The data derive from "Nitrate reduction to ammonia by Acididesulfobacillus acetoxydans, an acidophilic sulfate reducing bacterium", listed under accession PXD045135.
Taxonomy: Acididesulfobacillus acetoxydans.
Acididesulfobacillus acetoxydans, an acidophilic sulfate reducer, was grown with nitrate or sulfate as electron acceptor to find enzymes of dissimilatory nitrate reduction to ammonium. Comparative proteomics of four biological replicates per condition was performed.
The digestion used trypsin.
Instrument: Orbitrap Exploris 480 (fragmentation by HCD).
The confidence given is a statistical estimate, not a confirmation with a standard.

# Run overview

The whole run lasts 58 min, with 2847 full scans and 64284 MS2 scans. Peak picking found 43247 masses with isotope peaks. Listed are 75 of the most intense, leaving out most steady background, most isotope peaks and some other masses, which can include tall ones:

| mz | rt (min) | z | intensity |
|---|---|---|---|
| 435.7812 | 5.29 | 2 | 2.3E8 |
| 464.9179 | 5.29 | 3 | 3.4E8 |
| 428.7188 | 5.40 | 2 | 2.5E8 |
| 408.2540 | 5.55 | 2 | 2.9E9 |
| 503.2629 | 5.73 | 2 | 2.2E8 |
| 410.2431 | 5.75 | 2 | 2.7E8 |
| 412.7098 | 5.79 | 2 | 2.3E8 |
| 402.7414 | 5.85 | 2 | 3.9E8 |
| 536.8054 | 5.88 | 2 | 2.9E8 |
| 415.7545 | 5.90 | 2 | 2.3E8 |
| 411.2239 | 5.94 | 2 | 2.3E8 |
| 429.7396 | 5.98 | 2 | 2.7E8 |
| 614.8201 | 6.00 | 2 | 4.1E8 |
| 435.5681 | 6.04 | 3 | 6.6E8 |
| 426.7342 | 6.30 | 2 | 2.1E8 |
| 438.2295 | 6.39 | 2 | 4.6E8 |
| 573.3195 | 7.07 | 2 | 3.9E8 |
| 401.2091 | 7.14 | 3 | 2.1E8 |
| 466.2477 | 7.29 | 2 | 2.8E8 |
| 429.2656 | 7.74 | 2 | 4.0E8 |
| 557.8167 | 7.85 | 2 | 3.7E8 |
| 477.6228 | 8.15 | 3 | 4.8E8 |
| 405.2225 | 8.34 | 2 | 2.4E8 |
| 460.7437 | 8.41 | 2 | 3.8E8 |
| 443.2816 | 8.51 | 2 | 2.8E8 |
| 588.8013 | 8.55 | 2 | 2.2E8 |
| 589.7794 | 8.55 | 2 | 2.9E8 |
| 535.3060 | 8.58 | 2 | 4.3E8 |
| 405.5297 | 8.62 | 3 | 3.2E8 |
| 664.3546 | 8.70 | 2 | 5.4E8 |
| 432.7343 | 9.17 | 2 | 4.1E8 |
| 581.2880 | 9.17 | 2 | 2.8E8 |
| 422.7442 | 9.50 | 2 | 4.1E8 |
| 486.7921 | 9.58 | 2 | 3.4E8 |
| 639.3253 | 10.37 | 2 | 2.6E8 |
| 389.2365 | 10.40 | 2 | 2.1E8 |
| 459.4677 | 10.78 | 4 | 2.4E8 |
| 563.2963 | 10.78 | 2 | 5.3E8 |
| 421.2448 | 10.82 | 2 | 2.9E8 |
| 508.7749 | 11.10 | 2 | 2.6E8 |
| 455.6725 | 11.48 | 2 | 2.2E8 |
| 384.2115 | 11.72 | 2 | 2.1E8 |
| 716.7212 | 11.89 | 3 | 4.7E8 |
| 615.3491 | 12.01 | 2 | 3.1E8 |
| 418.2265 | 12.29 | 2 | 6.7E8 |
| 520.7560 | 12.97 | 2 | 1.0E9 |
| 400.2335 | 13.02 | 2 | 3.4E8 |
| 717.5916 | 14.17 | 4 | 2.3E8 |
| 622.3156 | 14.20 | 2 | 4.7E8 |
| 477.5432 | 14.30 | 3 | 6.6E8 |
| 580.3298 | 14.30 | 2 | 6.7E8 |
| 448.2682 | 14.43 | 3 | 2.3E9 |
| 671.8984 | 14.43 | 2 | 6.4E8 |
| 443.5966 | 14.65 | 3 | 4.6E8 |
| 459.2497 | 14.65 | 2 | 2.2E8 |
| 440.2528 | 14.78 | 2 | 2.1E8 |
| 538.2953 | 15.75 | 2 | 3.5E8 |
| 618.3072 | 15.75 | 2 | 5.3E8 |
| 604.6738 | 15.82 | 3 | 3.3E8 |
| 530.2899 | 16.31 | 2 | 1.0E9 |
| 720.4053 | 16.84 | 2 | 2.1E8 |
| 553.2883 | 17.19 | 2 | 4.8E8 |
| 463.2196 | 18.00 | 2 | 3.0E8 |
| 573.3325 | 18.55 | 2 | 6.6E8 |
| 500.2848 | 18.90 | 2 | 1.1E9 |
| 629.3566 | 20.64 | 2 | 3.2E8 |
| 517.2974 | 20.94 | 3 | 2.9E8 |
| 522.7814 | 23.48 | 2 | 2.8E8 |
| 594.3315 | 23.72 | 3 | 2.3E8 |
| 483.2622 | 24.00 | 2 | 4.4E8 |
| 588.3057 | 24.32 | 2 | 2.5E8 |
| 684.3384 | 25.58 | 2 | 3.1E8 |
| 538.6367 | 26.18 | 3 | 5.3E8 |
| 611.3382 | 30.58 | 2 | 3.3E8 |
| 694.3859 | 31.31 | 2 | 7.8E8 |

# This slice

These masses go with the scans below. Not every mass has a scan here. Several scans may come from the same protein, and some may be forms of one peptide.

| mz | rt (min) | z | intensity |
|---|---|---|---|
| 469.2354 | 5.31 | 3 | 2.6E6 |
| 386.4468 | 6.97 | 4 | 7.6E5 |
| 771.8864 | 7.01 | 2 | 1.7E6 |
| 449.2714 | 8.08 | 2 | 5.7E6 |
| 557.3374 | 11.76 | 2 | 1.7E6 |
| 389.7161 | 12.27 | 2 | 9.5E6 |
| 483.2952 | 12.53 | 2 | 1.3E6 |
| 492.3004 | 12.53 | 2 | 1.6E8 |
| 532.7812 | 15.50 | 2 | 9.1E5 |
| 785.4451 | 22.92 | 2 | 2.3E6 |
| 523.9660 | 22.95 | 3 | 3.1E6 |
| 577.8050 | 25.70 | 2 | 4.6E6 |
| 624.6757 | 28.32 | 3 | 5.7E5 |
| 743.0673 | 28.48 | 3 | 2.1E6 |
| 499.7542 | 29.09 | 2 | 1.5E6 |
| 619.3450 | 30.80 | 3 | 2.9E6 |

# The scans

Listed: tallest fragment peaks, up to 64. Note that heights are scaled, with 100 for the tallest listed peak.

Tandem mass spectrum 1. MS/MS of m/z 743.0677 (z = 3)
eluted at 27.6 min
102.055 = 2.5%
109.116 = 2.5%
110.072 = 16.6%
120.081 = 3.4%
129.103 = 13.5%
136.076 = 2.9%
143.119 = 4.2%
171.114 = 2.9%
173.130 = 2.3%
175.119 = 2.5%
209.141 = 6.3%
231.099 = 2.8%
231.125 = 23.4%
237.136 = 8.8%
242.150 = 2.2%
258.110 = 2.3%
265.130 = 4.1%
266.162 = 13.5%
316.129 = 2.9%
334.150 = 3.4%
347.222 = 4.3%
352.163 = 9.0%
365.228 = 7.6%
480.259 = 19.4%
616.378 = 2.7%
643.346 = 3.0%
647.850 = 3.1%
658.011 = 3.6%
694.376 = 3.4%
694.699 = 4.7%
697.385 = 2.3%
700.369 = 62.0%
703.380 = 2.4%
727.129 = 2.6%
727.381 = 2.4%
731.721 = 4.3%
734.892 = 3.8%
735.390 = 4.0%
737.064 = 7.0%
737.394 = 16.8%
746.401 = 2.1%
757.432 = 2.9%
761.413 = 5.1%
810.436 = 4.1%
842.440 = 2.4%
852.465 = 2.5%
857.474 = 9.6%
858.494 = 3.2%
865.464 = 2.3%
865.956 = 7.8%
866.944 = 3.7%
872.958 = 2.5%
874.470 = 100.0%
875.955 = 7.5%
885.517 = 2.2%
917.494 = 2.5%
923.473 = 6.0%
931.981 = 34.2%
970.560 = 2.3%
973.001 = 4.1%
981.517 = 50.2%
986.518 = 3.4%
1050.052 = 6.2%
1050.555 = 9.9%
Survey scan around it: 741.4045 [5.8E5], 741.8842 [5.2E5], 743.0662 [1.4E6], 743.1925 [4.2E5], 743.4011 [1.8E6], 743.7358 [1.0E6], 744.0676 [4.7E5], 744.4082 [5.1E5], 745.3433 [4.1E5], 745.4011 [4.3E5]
Candidate peptides: {"KHVDPEQVAQHVRELTGRQ": "high"}
Source protein: Malate dehydrogenase (Oxaloacetate-decarboxylating) (DEACI_2825, A0A8S0XCG2)
Identified fragments: Imm-E = 102.06, Imm-H = 110.07, int. VA-CO = 143.12, int. VA = 171.11, int. HV-CO = 209.14, y4++ = 231.13, int. HV = 237.14, int. EQ = 258.11, b2 = 266.16, b3-H2O = 347.22, int. HVD = 352.16, b3 = 365.23, b4 = 480.26, y11++ = 647.85, y12++ = 697.39, y18+++ = 700.37, y6 = 703.38, precursor-H2O+++ = 737.06, precursor-NH3+++ = 737.39, y13++ = 761.41, y7-NH3 = 842.44, y15-H2O++ = 865.46, y15-NH3++ = 865.96, y15++ = 874.47, y16-NH3++ = 923.47, y16++ = 931.98, y17-NH3++ = 973.00, y17++ = 981.52, b9-H2O = 986.52, y18++ = 1050.05, y18++ isotope = 1050.56

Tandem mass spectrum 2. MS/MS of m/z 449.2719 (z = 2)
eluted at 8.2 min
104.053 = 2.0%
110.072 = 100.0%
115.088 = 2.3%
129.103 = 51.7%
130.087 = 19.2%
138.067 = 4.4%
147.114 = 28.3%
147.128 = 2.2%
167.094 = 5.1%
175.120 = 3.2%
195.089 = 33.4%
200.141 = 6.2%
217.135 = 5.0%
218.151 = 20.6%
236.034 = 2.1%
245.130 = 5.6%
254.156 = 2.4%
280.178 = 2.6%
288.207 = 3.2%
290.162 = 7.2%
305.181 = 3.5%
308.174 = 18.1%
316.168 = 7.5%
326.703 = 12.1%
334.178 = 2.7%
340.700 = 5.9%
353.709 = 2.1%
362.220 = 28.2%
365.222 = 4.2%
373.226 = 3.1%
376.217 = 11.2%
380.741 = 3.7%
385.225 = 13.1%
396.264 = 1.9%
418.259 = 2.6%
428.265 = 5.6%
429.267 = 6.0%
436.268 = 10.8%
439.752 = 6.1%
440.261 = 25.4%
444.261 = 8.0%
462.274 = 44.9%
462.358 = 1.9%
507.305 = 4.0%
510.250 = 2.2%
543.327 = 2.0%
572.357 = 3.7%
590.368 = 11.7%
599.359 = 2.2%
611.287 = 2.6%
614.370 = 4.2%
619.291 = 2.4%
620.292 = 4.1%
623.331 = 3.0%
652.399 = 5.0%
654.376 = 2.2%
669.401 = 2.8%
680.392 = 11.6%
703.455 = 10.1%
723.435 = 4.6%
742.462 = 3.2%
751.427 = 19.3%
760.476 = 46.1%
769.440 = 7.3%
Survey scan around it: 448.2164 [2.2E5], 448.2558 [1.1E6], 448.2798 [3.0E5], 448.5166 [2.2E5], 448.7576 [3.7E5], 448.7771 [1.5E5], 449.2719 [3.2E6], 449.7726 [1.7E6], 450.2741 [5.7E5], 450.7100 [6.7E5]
Candidate peptides: {"HGIKPFAK": "high"}
Source protein: Glycolate oxidase iron-sulfur subunit (DEACI_0107, A0A8S0WKM8)
Identified fragments: Imm-H = 110.07, y1-H2O = 129.10, y1-NH3 = 130.09, y1 = 147.11, a2 = 167.09, b2 = 195.09, y2-H2O = 200.14, int. PF-CO = 217.14, y2 = 218.15, int. PF = 245.13, a3 = 280.18, b3-H2O = 290.16, b3 = 308.17, int. PFA = 316.17, b6++ = 340.70, y3 = 365.22, int. KPF = 373.23, b7++ = 376.22, y7++ = 380.74, int. GIKP = 396.26, b4-H2O = 418.26, b4 = 436.27, y4-H2O = 444.26, y4 = 462.27, y5 = 590.37, a6 = 652.40, b6 = 680.39, y6 = 703.46, a7 = 723.44, b7 = 751.43, y7 = 760.48

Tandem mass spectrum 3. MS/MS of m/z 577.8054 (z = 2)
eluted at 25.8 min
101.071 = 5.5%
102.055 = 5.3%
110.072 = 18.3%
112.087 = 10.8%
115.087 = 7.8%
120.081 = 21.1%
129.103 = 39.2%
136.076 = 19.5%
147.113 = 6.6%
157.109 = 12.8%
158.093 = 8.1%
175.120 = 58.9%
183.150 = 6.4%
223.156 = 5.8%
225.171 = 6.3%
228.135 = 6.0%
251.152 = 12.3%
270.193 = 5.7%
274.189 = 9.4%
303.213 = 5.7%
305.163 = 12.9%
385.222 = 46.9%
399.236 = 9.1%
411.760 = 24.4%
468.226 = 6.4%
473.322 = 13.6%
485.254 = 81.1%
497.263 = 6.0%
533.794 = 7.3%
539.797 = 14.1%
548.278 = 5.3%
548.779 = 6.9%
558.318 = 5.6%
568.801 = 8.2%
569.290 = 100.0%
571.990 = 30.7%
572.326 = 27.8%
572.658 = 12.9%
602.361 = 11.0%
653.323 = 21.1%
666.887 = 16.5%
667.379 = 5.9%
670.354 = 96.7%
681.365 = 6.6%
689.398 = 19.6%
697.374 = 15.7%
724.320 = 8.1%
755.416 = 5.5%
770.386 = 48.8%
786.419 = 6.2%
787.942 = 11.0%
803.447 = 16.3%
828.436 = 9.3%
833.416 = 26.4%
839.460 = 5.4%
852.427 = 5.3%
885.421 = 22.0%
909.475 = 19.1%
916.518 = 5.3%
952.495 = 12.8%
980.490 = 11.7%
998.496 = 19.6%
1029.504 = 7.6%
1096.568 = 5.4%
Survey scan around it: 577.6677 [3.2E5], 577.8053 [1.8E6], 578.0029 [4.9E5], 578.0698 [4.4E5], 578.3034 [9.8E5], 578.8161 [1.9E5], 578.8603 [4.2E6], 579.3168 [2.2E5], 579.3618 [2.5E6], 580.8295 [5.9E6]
Candidate peptides: {"RIDGLDYFR": "high"}
Source protein: Glycolate oxidase iron-sulfur subunit (DEACI_0107, A0A8S0WKM8)
Identified fragments: Imm-R-NH3 = 112.09, Imm-F = 120.08, Imm-Y = 136.08, y1-H2O = 157.11, y1-NH3 = 158.09, y1 = 175.12, b2 = 270.19, y2-NH3 = 305.16, b3 = 385.22, y3-NH3 = 468.23, y3 = 485.25, precursor-H2O++ = 568.80, precursor-NH3++ = 569.29, b6-NH3 = 653.32, b6 = 670.35, y6 = 770.39, b7 = 833.42, y7 = 885.42, a8 = 952.50, b8 = 980.49, y8 = 998.50
Apparently also in the isolation window: HLTDEGAKLIVTDINSEAVKR, 4+, precursor 578.07. Ions: b2 = 251.15, y2 = 303.21, y4 = 473.32, y5 = 602.36, y6 = 689.40, b8 = 852.43, y8 = 916.52

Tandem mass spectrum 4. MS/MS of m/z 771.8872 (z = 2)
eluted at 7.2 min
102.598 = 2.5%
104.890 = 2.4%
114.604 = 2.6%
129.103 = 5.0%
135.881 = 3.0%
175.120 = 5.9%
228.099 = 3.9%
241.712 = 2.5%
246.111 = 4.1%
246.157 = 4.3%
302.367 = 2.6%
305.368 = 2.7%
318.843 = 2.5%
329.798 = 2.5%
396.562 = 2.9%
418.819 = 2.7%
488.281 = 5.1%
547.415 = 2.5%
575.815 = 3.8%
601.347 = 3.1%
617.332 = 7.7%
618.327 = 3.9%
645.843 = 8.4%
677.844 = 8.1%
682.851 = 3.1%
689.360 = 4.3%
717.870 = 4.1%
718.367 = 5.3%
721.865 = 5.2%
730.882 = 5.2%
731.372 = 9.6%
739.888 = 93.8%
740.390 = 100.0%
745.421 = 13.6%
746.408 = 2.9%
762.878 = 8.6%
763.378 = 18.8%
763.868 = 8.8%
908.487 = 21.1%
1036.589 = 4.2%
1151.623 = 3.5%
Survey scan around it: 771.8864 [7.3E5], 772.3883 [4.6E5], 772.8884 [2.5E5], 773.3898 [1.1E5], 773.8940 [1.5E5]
Candidate peptides: {"TSGM[+15.9949]NKYKEEIAR": "high"}
Source protein: Malate dehydrogenase (Oxaloacetate-decarboxylating) (DEACI_2825, A0A8S0XCG2)
Identified fragments: y1 = 175.12, b3-H2O = 228.10, b3 = 246.11, y2 = 246.16, y4 = 488.28, y9++ = 575.82, y5 = 617.33, y11-CH4SO++ = 645.84, y11++ = 677.84, precursor-CH4SO++ = 739.89, precursor-CH4SO++ isotope = 740.39, y6 = 745.42, precursor-H2O++ = 762.88, precursor-NH3++ = 763.38, y7 = 908.49, y8 = 1036.59

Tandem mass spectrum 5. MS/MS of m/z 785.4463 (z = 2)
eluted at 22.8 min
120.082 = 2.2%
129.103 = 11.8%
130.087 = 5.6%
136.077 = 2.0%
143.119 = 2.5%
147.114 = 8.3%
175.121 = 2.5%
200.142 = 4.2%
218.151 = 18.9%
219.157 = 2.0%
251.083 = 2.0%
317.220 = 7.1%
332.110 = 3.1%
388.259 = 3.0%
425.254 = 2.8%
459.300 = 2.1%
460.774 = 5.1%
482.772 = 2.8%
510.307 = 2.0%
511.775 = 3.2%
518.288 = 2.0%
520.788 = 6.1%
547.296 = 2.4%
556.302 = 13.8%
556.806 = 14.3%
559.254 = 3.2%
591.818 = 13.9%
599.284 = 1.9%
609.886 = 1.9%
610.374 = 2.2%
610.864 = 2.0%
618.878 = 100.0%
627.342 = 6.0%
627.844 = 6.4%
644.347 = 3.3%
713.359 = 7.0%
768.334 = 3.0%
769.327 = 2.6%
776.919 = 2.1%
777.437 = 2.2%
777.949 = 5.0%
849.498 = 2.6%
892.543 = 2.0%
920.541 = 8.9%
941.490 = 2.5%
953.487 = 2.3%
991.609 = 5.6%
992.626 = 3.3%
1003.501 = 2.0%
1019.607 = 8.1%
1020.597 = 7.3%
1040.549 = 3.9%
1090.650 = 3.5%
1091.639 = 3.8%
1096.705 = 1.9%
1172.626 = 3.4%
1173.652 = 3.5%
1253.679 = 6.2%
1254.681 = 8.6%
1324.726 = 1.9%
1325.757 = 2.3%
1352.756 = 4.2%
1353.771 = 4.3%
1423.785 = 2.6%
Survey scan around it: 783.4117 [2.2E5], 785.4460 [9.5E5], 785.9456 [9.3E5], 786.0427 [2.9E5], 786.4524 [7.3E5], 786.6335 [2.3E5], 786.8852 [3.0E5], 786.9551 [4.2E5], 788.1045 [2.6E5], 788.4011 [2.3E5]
Candidate peptides: {"AFDPRVGPTVAAAVAK": "high"}
Source protein: Malate dehydrogenase (Oxaloacetate-decarboxylating) (DEACI_2825, A0A8S0XCG2)
Identified fragments: Imm-F = 120.08, y1-H2O = 129.10, y1-NH3 = 130.09, y1 = 147.11, y2-H2O = 200.14, y2 = 218.15, y2 isotope = 219.16, y3 = 317.22, y4 = 388.26, y5 = 459.30, b10-H2O++ = 511.78, b10++ = 520.79, b11-H2O++ = 547.30, b11++ = 556.30, b11++ isotope = 556.81, b12++ = 591.82, y13-NH3++ = 610.37, y13++ = 618.88, b13++ = 627.34, b13++ isotope = 627.84, precursor-NH3++ = 776.92, b9 = 941.49, b10 = 1040.55, b13 = 1253.68, b13 isotope = 1254.68, b14 = 1352.76, b14 isotope = 1353.77, b15 = 1423.79

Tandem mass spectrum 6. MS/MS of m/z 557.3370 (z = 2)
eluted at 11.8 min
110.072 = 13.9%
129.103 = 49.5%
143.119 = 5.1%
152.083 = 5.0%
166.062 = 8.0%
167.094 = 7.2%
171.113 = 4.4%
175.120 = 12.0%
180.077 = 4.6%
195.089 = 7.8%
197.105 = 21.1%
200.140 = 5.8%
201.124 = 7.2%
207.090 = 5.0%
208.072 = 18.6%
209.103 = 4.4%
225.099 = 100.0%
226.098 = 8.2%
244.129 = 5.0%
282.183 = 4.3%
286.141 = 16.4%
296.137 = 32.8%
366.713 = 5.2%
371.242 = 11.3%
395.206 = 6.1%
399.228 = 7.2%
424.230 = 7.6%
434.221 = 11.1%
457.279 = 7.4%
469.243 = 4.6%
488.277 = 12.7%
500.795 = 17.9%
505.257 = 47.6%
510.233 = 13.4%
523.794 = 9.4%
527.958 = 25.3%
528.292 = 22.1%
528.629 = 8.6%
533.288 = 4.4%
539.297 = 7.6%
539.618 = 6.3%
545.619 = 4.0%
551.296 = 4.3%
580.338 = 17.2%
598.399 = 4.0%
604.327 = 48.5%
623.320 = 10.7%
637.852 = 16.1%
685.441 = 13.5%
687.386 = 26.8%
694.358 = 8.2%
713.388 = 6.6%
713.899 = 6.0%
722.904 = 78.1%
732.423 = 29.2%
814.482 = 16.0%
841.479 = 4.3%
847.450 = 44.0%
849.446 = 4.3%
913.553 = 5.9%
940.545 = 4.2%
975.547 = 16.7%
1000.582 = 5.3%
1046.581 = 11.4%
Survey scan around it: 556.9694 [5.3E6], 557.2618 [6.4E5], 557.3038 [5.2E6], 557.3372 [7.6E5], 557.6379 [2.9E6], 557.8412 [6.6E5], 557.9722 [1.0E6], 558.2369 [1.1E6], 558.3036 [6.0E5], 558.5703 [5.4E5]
Candidate peptides: {"ISVESKVPVR": "fairly high"}
Source protein: Malate dehydrogenase (Oxaloacetate-decarboxylating) (DEACI_2825, A0A8S0XCG2)
Identified fragments: y1 = 175.12, b2 = 201.12, b3-H2O = 282.18, y3 = 371.24, y7-NH3++ = 399.23, y8++ = 457.28, y9++ = 500.80, y6 = 685.44, y7 = 814.48, y8 = 913.55, y9 = 1000.58
Apparently also in the isolation window: SHAVDLAKDKVAMQR, 3+, precursor 556.97. Ions: b2 = 225.10, b3 = 296.14, b4 = 395.21, y3 = 434.22, y4 = 505.26, b5 = 510.23, y5 = 604.33, b6 = 623.32, b7 = 694.36, y6 = 732.42, y7 = 847.45, y8 = 975.55, y9 = 1046.58

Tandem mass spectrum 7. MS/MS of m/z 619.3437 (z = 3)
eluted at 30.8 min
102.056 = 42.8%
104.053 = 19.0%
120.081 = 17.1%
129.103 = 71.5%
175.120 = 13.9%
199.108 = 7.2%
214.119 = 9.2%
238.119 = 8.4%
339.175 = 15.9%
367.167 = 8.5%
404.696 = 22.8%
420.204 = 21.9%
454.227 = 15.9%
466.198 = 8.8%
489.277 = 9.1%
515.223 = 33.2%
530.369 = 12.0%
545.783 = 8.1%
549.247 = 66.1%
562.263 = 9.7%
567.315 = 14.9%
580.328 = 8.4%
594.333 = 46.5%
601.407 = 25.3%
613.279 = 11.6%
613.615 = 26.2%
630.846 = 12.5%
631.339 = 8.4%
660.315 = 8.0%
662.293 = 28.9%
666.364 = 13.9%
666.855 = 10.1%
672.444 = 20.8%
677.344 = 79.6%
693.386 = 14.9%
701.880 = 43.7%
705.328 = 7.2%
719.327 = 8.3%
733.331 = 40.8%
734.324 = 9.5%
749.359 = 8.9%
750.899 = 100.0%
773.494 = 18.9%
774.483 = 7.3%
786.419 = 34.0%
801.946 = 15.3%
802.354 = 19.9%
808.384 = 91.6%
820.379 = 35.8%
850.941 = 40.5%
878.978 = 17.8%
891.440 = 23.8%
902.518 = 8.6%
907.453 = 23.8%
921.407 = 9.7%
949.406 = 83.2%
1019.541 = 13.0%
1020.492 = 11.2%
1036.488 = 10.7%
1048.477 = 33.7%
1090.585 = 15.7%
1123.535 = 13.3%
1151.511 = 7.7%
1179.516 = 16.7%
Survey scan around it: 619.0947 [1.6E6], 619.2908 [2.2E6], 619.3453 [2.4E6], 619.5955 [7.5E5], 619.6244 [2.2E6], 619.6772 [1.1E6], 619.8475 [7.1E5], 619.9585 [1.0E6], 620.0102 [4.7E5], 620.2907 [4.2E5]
Candidate peptides: {"VGPTVAAAVAKAAMESGVAR": "high"}
Source protein: Malate dehydrogenase (Oxaloacetate-decarboxylating) (DEACI_2825, A0A8S0XCG2)
Identified fragments: Imm-E = 102.06, Imm-M = 104.05, a2 = 129.10, y1 = 175.12, y5 = 489.28, y11++ = 545.78, y18+++ = 567.32, y13++ = 630.85, y14++ = 666.36, y15++ = 701.88, y7 = 749.36, y17++ = 801.95, y19++ = 878.98, y9 = 891.44, y10 = 1019.54, y11 = 1090.59
Apparently also in the isolation window: RQDDFASEVMKEMNR, 3+, precursor 619.29. Ions: y3 = 420.20, b4 = 515.22, y4 = 549.25, b5 = 662.29, y5 = 677.34, b6 = 733.33, y6 = 808.38, y7 = 907.45, b8 = 949.41, b9 = 1048.48, y9 = 1123.54, b10 = 1179.52

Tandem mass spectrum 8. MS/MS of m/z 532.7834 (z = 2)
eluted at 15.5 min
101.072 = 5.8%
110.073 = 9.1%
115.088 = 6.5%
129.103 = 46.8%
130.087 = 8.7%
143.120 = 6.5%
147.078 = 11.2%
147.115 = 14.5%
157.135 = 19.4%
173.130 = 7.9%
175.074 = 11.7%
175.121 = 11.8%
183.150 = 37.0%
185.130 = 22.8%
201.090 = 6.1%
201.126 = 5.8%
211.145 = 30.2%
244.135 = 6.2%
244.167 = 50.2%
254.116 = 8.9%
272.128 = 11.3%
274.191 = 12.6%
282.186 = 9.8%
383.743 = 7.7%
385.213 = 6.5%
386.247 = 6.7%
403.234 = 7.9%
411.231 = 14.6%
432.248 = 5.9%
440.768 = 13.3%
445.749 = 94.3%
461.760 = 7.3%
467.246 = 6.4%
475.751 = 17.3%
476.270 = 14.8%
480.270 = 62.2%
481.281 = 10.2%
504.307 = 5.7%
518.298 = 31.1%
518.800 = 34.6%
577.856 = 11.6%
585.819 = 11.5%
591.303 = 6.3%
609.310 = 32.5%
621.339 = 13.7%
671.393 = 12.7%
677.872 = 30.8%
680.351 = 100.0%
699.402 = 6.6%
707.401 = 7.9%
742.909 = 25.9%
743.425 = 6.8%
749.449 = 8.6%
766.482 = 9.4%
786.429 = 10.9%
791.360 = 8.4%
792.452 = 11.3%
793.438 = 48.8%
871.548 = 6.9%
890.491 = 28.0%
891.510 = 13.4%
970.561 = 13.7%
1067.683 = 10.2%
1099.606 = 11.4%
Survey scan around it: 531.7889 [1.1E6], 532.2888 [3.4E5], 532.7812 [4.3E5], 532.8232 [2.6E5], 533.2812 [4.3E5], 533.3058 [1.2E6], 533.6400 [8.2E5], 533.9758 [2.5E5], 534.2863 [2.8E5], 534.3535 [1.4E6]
Candidate peptides: {"SSPLAEPHAR": "high"}
Source protein: Protein-glutamate methylesterase/protein-glutamine glutaminase (cheB, A0A8S0X171)
Identified fragments: Imm-H = 110.07, a2 = 147.08, b2 = 175.07, y1 = 175.12, a3 = 244.14, b3-H2O = 254.12, b3 = 272.13, int. PLA = 282.19, b4 = 385.21, y8++ = 445.75, y4 = 480.27, y5-H2O = 591.30, y5 = 609.31, y6 = 680.35, y7 = 793.44, y8 = 890.49

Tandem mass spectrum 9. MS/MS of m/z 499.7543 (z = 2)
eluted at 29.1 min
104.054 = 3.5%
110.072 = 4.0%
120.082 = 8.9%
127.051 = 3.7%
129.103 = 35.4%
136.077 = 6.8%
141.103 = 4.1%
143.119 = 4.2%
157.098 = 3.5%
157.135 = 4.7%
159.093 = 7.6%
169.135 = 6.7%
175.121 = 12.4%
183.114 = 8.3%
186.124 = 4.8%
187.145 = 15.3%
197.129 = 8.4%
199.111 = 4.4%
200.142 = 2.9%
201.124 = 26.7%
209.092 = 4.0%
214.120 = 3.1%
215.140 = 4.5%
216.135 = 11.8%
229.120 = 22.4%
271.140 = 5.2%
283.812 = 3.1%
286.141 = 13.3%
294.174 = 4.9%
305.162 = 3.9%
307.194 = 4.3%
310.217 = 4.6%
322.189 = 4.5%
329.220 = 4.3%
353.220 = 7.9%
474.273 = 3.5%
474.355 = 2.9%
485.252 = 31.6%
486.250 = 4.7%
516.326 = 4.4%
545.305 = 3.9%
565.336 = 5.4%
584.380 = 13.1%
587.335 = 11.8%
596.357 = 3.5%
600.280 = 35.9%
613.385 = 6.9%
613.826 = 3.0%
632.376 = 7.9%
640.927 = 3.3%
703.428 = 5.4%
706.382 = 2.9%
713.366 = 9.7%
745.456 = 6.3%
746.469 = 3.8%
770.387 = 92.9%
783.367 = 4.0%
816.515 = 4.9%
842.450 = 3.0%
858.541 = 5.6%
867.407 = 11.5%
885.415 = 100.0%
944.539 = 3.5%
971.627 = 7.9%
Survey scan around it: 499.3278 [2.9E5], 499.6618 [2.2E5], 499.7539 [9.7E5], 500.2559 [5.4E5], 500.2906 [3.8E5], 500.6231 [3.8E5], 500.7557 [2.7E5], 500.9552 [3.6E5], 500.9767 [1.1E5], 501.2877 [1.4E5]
Compared with scan 3, the neutral mass is about 156.10 Da lighter. The peaks in common include scan 3's y1, y3, y6 and y7. Moved by the same mass: that scan's b3 to 229.12 (b2 here).
Candidate peptides: {"IDGLDYFR": "high"}
Source protein: Glycolate oxidase iron-sulfur subunit (DEACI_0107, A0A8S0WKM8)
Identified fragments: Imm-F = 120.08, Imm-Y = 136.08, y1 = 175.12, a2 = 201.12, b2 = 229.12, b3 = 286.14, y2-NH3 = 305.16, y2 = 322.19, y3 = 485.25, y4 = 600.28, y5 = 713.37, y6 = 770.39, y7-H2O = 867.41, y7 = 885.42
Apparently also in the isolation window: SKIPVLLIEKLSR, 3+, precursor 499.33. Ions: b2 = 216.14, b3 = 329.22, y5 = 632.38, y6 = 745.46, y7 = 858.54, y8 = 971.63

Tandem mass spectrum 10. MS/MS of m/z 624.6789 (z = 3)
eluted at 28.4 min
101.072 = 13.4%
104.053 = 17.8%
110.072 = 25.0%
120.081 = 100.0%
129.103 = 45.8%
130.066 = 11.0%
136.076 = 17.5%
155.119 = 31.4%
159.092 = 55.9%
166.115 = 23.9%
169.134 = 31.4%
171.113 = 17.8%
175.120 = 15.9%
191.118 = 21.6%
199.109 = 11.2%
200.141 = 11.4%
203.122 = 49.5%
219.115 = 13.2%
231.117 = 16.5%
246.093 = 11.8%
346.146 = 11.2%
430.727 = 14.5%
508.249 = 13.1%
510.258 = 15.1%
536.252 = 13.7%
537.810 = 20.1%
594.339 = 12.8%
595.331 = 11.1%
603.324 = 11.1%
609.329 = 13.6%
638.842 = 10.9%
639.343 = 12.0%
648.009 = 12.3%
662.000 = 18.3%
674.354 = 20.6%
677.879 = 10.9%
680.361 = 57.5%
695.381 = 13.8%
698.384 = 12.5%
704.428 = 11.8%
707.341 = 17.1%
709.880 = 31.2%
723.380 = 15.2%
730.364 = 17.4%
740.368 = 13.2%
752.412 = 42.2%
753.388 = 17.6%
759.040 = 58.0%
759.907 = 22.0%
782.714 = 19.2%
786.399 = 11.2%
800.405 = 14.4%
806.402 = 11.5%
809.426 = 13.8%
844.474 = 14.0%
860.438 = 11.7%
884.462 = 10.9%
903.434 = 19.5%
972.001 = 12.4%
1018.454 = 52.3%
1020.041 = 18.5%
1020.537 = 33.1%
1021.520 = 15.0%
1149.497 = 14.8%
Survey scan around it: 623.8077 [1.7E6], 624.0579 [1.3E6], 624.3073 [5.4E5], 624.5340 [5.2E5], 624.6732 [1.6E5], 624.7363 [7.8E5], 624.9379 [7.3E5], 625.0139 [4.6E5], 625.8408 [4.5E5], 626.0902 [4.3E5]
Relative to scan 7, the neutral mass is about 16.01 Da heavier. Shared peaks include scan 7's y1. Moved by the same mass, divided by the ion's charge: that scan's y13++ to 638.84, y15++ to 709.88.
Candidate peptides: {"VGPTVAAAVAKAAM[+15.9949]ESGVAR": "fairly high"}
Source protein: Malate dehydrogenase (Oxaloacetate-decarboxylating) (DEACI_2825, A0A8S0XCG2)
Identified fragments: Imm-M = 104.05, a2 = 129.10, y1 = 175.12, y12++ = 603.32, y13++ = 638.84, y13++ isotope = 639.34, y15-CH4SO++ = 677.88, y15++ = 709.88
Apparently also in the isolation window: VMDYMVSEFK, 2+, precursor 624.79. Ions: b2 = 231.12, b3 = 346.15, y4 = 510.26, y5 = 609.33, y6 = 740.37, y7 = 903.43, y9 = 1149.50

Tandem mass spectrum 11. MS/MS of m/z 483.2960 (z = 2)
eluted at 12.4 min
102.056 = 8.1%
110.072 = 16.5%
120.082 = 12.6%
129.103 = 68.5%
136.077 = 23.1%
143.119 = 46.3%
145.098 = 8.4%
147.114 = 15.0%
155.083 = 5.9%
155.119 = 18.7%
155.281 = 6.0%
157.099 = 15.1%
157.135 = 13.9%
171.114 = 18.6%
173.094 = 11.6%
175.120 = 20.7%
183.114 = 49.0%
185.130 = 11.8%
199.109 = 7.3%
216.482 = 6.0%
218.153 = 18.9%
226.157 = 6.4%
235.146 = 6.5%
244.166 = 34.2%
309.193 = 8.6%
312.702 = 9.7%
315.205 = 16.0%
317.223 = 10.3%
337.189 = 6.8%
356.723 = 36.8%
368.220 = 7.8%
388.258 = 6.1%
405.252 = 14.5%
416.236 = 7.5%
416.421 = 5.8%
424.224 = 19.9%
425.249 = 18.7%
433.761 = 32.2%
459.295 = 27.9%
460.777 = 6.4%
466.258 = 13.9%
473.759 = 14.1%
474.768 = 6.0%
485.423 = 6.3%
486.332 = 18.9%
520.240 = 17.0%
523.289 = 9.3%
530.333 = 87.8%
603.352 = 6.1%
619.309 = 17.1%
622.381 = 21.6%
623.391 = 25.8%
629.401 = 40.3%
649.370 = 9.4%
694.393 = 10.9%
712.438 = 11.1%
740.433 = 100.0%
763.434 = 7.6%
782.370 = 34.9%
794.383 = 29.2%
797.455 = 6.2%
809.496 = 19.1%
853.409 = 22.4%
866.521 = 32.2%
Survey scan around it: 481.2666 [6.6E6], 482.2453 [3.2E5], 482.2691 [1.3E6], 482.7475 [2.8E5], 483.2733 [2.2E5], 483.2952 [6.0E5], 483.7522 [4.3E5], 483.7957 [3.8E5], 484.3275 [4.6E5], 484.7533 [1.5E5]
Relative to scan 5, the neutral mass is about 604.30 Da lighter. Recurring here: that scan's y1, y2, y3, y4 and y5. Shifted by that mass: that scan's b9 to 337.19 (b4 here), b13 to 649.37 (b8 here).
Candidate peptides: {"VGPT[-18.0106]VAAAVAK": "fairly high"}
Source protein: Malate dehydrogenase (Oxaloacetate-decarboxylating) (DEACI_2825, A0A8S0XCG2)
Identified fragments: a2 = 129.10, y1 = 147.11, b2 = 157.10, y2 = 218.15, a3 = 226.16, a4 = 309.19, y7++ = 315.21, y3 = 317.22, b4 = 337.19, y8++ = 356.72, y4 = 388.26, y9++ = 405.25, y10-NH3++ = 425.25, y10++ = 433.76, y5 = 459.30, y6 = 530.33, y7 = 629.40, b8 = 649.37, y8 = 712.44, y9 = 809.50, y10 = 866.52

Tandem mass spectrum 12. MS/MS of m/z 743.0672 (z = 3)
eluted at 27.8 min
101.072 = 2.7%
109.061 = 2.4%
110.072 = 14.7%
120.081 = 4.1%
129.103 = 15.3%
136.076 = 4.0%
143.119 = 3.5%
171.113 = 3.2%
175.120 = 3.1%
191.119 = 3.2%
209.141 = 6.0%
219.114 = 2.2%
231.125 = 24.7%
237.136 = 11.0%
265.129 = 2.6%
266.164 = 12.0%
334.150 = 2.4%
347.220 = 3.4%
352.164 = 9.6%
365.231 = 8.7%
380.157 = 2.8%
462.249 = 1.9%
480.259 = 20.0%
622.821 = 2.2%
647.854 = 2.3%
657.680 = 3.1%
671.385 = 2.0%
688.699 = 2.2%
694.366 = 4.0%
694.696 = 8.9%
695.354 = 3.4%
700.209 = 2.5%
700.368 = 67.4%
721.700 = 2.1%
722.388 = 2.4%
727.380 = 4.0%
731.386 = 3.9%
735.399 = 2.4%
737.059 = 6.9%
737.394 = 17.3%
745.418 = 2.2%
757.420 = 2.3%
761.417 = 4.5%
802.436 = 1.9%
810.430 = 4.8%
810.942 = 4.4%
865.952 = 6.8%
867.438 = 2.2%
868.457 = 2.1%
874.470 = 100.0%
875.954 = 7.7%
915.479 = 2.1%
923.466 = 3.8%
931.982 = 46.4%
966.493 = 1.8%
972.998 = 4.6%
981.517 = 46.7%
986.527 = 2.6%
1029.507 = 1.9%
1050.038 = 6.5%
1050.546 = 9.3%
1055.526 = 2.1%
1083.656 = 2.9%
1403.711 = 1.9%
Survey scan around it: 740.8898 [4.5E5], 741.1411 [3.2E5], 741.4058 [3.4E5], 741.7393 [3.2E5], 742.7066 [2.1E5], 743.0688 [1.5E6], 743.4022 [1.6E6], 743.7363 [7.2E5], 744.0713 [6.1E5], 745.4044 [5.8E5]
Same precursor as scan 1 and at about the same time. Recurring here: scan 1's y4++, y11++, y13++, y15++, y16++, y17++, y18++ and y18+++.
Candidate peptides: {"KHVDPEQVAQHVRELTGRQ": "fairly high"}
Source protein: Malate dehydrogenase (Oxaloacetate-decarboxylating) (DEACI_2825, A0A8S0XCG2)
Identified fragments: Imm-Q = 101.07, Imm-H = 110.07, int. VA-CO = 143.12, int. VA = 171.11, int. HV-CO = 209.14, y4++ = 231.13, int. HV = 237.14, b2 = 266.16, b3-H2O = 347.22, int. HVD = 352.16, b3 = 365.23, b4-H2O = 462.25, b4 = 480.26, y11++ = 647.85, y18+++ = 700.37, precursor-H2O+++ = 737.06, precursor-NH3+++ = 737.39, y13++ = 761.42, y15-NH3++ = 865.95, y15++ = 874.47, b8-H2O = 915.48, y16-NH3++ = 923.47, y16++ = 931.98, y17-NH3++ = 973.00, y17++ = 981.52, y18++ = 1050.04, y18++ isotope = 1050.55

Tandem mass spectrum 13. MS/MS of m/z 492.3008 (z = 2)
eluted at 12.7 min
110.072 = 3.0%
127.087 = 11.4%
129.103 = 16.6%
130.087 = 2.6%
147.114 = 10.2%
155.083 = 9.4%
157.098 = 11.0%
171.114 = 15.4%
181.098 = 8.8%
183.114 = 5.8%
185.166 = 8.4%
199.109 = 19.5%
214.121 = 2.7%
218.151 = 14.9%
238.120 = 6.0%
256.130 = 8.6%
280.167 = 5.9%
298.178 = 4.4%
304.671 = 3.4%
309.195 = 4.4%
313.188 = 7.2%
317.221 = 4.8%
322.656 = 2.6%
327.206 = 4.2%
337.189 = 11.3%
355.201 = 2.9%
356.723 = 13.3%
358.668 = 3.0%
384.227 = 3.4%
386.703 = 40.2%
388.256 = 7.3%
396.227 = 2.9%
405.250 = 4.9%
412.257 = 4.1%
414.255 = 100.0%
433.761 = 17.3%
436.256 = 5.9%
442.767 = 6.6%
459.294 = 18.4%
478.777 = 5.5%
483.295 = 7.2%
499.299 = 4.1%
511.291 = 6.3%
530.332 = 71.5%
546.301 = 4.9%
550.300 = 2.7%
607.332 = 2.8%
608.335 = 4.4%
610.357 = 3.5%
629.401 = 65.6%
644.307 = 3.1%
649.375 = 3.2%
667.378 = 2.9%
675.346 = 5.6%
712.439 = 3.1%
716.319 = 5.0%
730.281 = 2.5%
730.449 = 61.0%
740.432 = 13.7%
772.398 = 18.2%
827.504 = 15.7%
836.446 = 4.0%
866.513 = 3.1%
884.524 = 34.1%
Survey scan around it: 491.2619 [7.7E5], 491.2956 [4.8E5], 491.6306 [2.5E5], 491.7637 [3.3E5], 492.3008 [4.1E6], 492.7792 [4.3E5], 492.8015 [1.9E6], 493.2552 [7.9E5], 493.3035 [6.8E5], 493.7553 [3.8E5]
Compared with scan 11, the neutral mass is about 18.01 Da heavier. The peaks in common include scan 11's b2, y1, y2, y3, y4, y5, y6 and y7. Shifted by that mass, divided by the ion's charge: scan 11's b4 to 355.20, b8 to 667.38, y8 to 730.45, y9 to 827.50, y9++ to 414.26.
Candidate peptides: {"VGPTVAAAVAK": "high"}
Source protein: Malate dehydrogenase (Oxaloacetate-decarboxylating) (DEACI_2825, A0A8S0XCG2)
Identified fragments: int. GP-CO = 127.09, a2 = 129.10, y1-NH3 = 130.09, y1 = 147.11, int. GP = 155.08, b2 = 157.10, int. VA = 171.11, int. PT-H2O = 181.10, int. PT = 199.11, int. AAA = 214.12, y2 = 218.15, int. GPT-H2O = 238.12, int. GPT = 256.13, int. PTV-H2O = 280.17, int. PTV = 298.18, int. VAAA = 313.19, y3 = 317.22, a4 = 327.21, b4-H2O = 337.19, b4 = 355.20, y8-H2O++ = 356.72, y4 = 388.26, y9-H2O++ = 405.25, y9++ = 414.26, y10-H2O++ = 433.76, b5-H2O = 436.26, y10++ = 442.77, y5 = 459.29, precursor-H2O++ = 483.30, int. PTVAAA = 511.29, y6 = 530.33, y7 = 629.40, b8-H2O = 649.38, b8 = 667.38, y8-H2O = 712.44, y8 = 730.45, y9 = 827.50, y10-H2O = 866.51, y10 = 884.52

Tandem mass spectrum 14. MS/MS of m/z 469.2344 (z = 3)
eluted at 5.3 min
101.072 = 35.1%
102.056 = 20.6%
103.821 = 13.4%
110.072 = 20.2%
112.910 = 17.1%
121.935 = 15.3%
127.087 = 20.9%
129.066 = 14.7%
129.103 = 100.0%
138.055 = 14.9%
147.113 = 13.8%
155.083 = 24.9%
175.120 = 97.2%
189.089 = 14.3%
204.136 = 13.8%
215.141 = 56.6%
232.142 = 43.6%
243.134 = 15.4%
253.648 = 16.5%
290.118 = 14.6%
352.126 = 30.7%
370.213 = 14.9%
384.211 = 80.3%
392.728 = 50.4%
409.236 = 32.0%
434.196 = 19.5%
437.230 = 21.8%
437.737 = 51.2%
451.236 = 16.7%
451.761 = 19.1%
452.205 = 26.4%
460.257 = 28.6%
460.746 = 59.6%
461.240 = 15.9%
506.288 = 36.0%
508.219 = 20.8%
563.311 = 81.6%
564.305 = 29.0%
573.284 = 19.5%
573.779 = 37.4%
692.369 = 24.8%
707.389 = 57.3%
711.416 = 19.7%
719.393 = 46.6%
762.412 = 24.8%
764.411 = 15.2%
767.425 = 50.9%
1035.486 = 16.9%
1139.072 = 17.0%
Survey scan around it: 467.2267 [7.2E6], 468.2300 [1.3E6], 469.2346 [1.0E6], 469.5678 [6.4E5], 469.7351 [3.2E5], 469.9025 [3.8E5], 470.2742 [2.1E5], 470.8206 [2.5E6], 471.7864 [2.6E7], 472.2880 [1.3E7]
Candidate peptides: {"IEQGSEAQGPPHR": "high"}
Source protein: UPF0272 protein DICTH 1434 (DEACI_2547, A0A8S0XXN3)
Identified fragments: Imm-Q = 101.07, Imm-E = 102.06, Imm-H = 110.07, y1 = 175.12, a2 = 215.14, b2 = 243.13, y4++ = 253.65, y3 = 409.24, y8-H2O++ = 437.23, y4 = 506.29, y5 = 563.31, y11-H2O++ = 573.28, y11-NH3++ = 573.78, y7 = 762.41, y10 = 1035.49

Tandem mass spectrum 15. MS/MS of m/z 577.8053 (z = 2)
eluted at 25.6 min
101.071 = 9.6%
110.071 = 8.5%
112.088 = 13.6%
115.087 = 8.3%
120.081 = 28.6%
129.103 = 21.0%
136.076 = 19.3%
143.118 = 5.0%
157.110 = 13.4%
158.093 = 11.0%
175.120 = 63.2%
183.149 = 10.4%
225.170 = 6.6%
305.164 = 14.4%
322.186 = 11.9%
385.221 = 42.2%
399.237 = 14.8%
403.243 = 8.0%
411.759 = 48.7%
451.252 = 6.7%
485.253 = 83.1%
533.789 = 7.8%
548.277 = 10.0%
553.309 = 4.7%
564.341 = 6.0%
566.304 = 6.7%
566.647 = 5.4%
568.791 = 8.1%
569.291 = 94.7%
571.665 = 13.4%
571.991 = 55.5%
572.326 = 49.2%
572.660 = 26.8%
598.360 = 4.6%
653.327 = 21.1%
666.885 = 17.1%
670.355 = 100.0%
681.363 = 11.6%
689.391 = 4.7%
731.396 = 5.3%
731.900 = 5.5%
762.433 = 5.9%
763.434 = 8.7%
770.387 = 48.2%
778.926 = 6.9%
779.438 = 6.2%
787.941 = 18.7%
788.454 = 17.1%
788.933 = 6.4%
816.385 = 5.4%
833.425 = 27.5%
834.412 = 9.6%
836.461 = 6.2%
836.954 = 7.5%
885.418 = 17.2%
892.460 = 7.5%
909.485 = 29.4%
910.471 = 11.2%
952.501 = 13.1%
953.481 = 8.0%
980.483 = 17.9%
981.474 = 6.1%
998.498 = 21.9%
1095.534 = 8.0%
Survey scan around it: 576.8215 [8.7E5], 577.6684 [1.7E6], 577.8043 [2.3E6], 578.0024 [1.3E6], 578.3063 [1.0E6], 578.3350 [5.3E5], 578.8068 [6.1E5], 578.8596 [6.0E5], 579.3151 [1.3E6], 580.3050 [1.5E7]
Same precursor as scan 3 and at about the same time. The peaks in common include that scan's b6, b7, b8, y1, y3, y6, y7 and y8.
Candidate peptides: {"RIDGLDYFR": "high"}
Source protein: Glycolate oxidase iron-sulfur subunit (DEACI_0107, A0A8S0WKM8)
Identified fragments: Imm-R-NH3 = 112.09, Imm-F = 120.08, Imm-Y = 136.08, y1-H2O = 157.11, y1-NH3 = 158.09, y1 = 175.12, y2-NH3 = 305.16, y2 = 322.19, b3 = 385.22, y3 = 485.25, precursor-NH3++ = 569.29, b6-NH3 = 653.33, b6 = 670.36, y6 = 770.39, b7-NH3 = 816.39, b7 = 833.43, y7 = 885.42, b8 = 980.48, y8-NH3 = 981.47, y8 = 998.50

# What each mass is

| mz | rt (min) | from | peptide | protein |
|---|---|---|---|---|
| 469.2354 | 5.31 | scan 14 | IEQGSEAQGPPHR | UPF0272 protein DICTH 1434 (A0A8S0XXN3) |
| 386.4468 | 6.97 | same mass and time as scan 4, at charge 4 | TSGM[+15.9949]NKYKEEIAR | Malate dehydrogenase (Oxaloacetate-decarboxylating) (A0A8S0XCG2) |
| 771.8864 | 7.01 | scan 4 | TSGM[+15.9949]NKYKEEIAR | Malate dehydrogenase (Oxaloacetate-decarboxylating) (A0A8S0XCG2) |
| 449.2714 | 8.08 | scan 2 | HGIKPFAK | Glycolate oxidase iron-sulfur subunit (A0A8S0WKM8) |
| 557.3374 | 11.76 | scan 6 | ISVESKVPVR | Malate dehydrogenase (Oxaloacetate-decarboxylating) (A0A8S0XCG2) |
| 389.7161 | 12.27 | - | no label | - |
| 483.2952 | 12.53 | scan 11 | VGPT[-18.0106]VAAAVAK | Malate dehydrogenase (Oxaloacetate-decarboxylating) (A0A8S0XCG2) |
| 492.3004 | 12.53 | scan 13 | VGPTVAAAVAK | Malate dehydrogenase (Oxaloacetate-decarboxylating) (A0A8S0XCG2) |
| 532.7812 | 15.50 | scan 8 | SSPLAEPHAR | cheB |
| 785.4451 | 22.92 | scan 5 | AFDPRVGPTVAAAVAK | Malate dehydrogenase (Oxaloacetate-decarboxylating) (A0A8S0XCG2) |
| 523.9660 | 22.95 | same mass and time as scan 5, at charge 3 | AFDPRVGPTVAAAVAK | Malate dehydrogenase (Oxaloacetate-decarboxylating) (A0A8S0XCG2) |
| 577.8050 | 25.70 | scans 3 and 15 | RIDGLDYFR | Glycolate oxidase iron-sulfur subunit (A0A8S0WKM8) |
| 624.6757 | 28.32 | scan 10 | VGPTVAAAVAKAAM[+15.9949]ESGVAR | Malate dehydrogenase (Oxaloacetate-decarboxylating) (A0A8S0XCG2) |
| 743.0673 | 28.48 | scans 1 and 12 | KHVDPEQVAQHVRELTGRQ | Malate dehydrogenase (Oxaloacetate-decarboxylating) (A0A8S0XCG2) |
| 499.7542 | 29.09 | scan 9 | IDGLDYFR | Glycolate oxidase iron-sulfur subunit (A0A8S0WKM8) |
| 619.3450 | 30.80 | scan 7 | VGPTVAAAVAKAAMESGVAR | Malate dehydrogenase (Oxaloacetate-decarboxylating) (A0A8S0XCG2) |

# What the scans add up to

- Scans 1, 4, 5, 6, 7, 10, 11, 12 and 13: 6 peptides of Malate dehydrogenase (Oxaloacetate-decarboxylating) (DEACI_2825, A0A8S0XCG2). These scans cover residues 18-27, 225-237 and 366-409 of its 409 residues.
- Scans 2, 3, 9 and 15: 3 peptides of Glycolate oxidase iron-sulfur subunit (DEACI_0107, A0A8S0WKM8). These scans cover residues 96-103 and 133-141 of its 415 residues.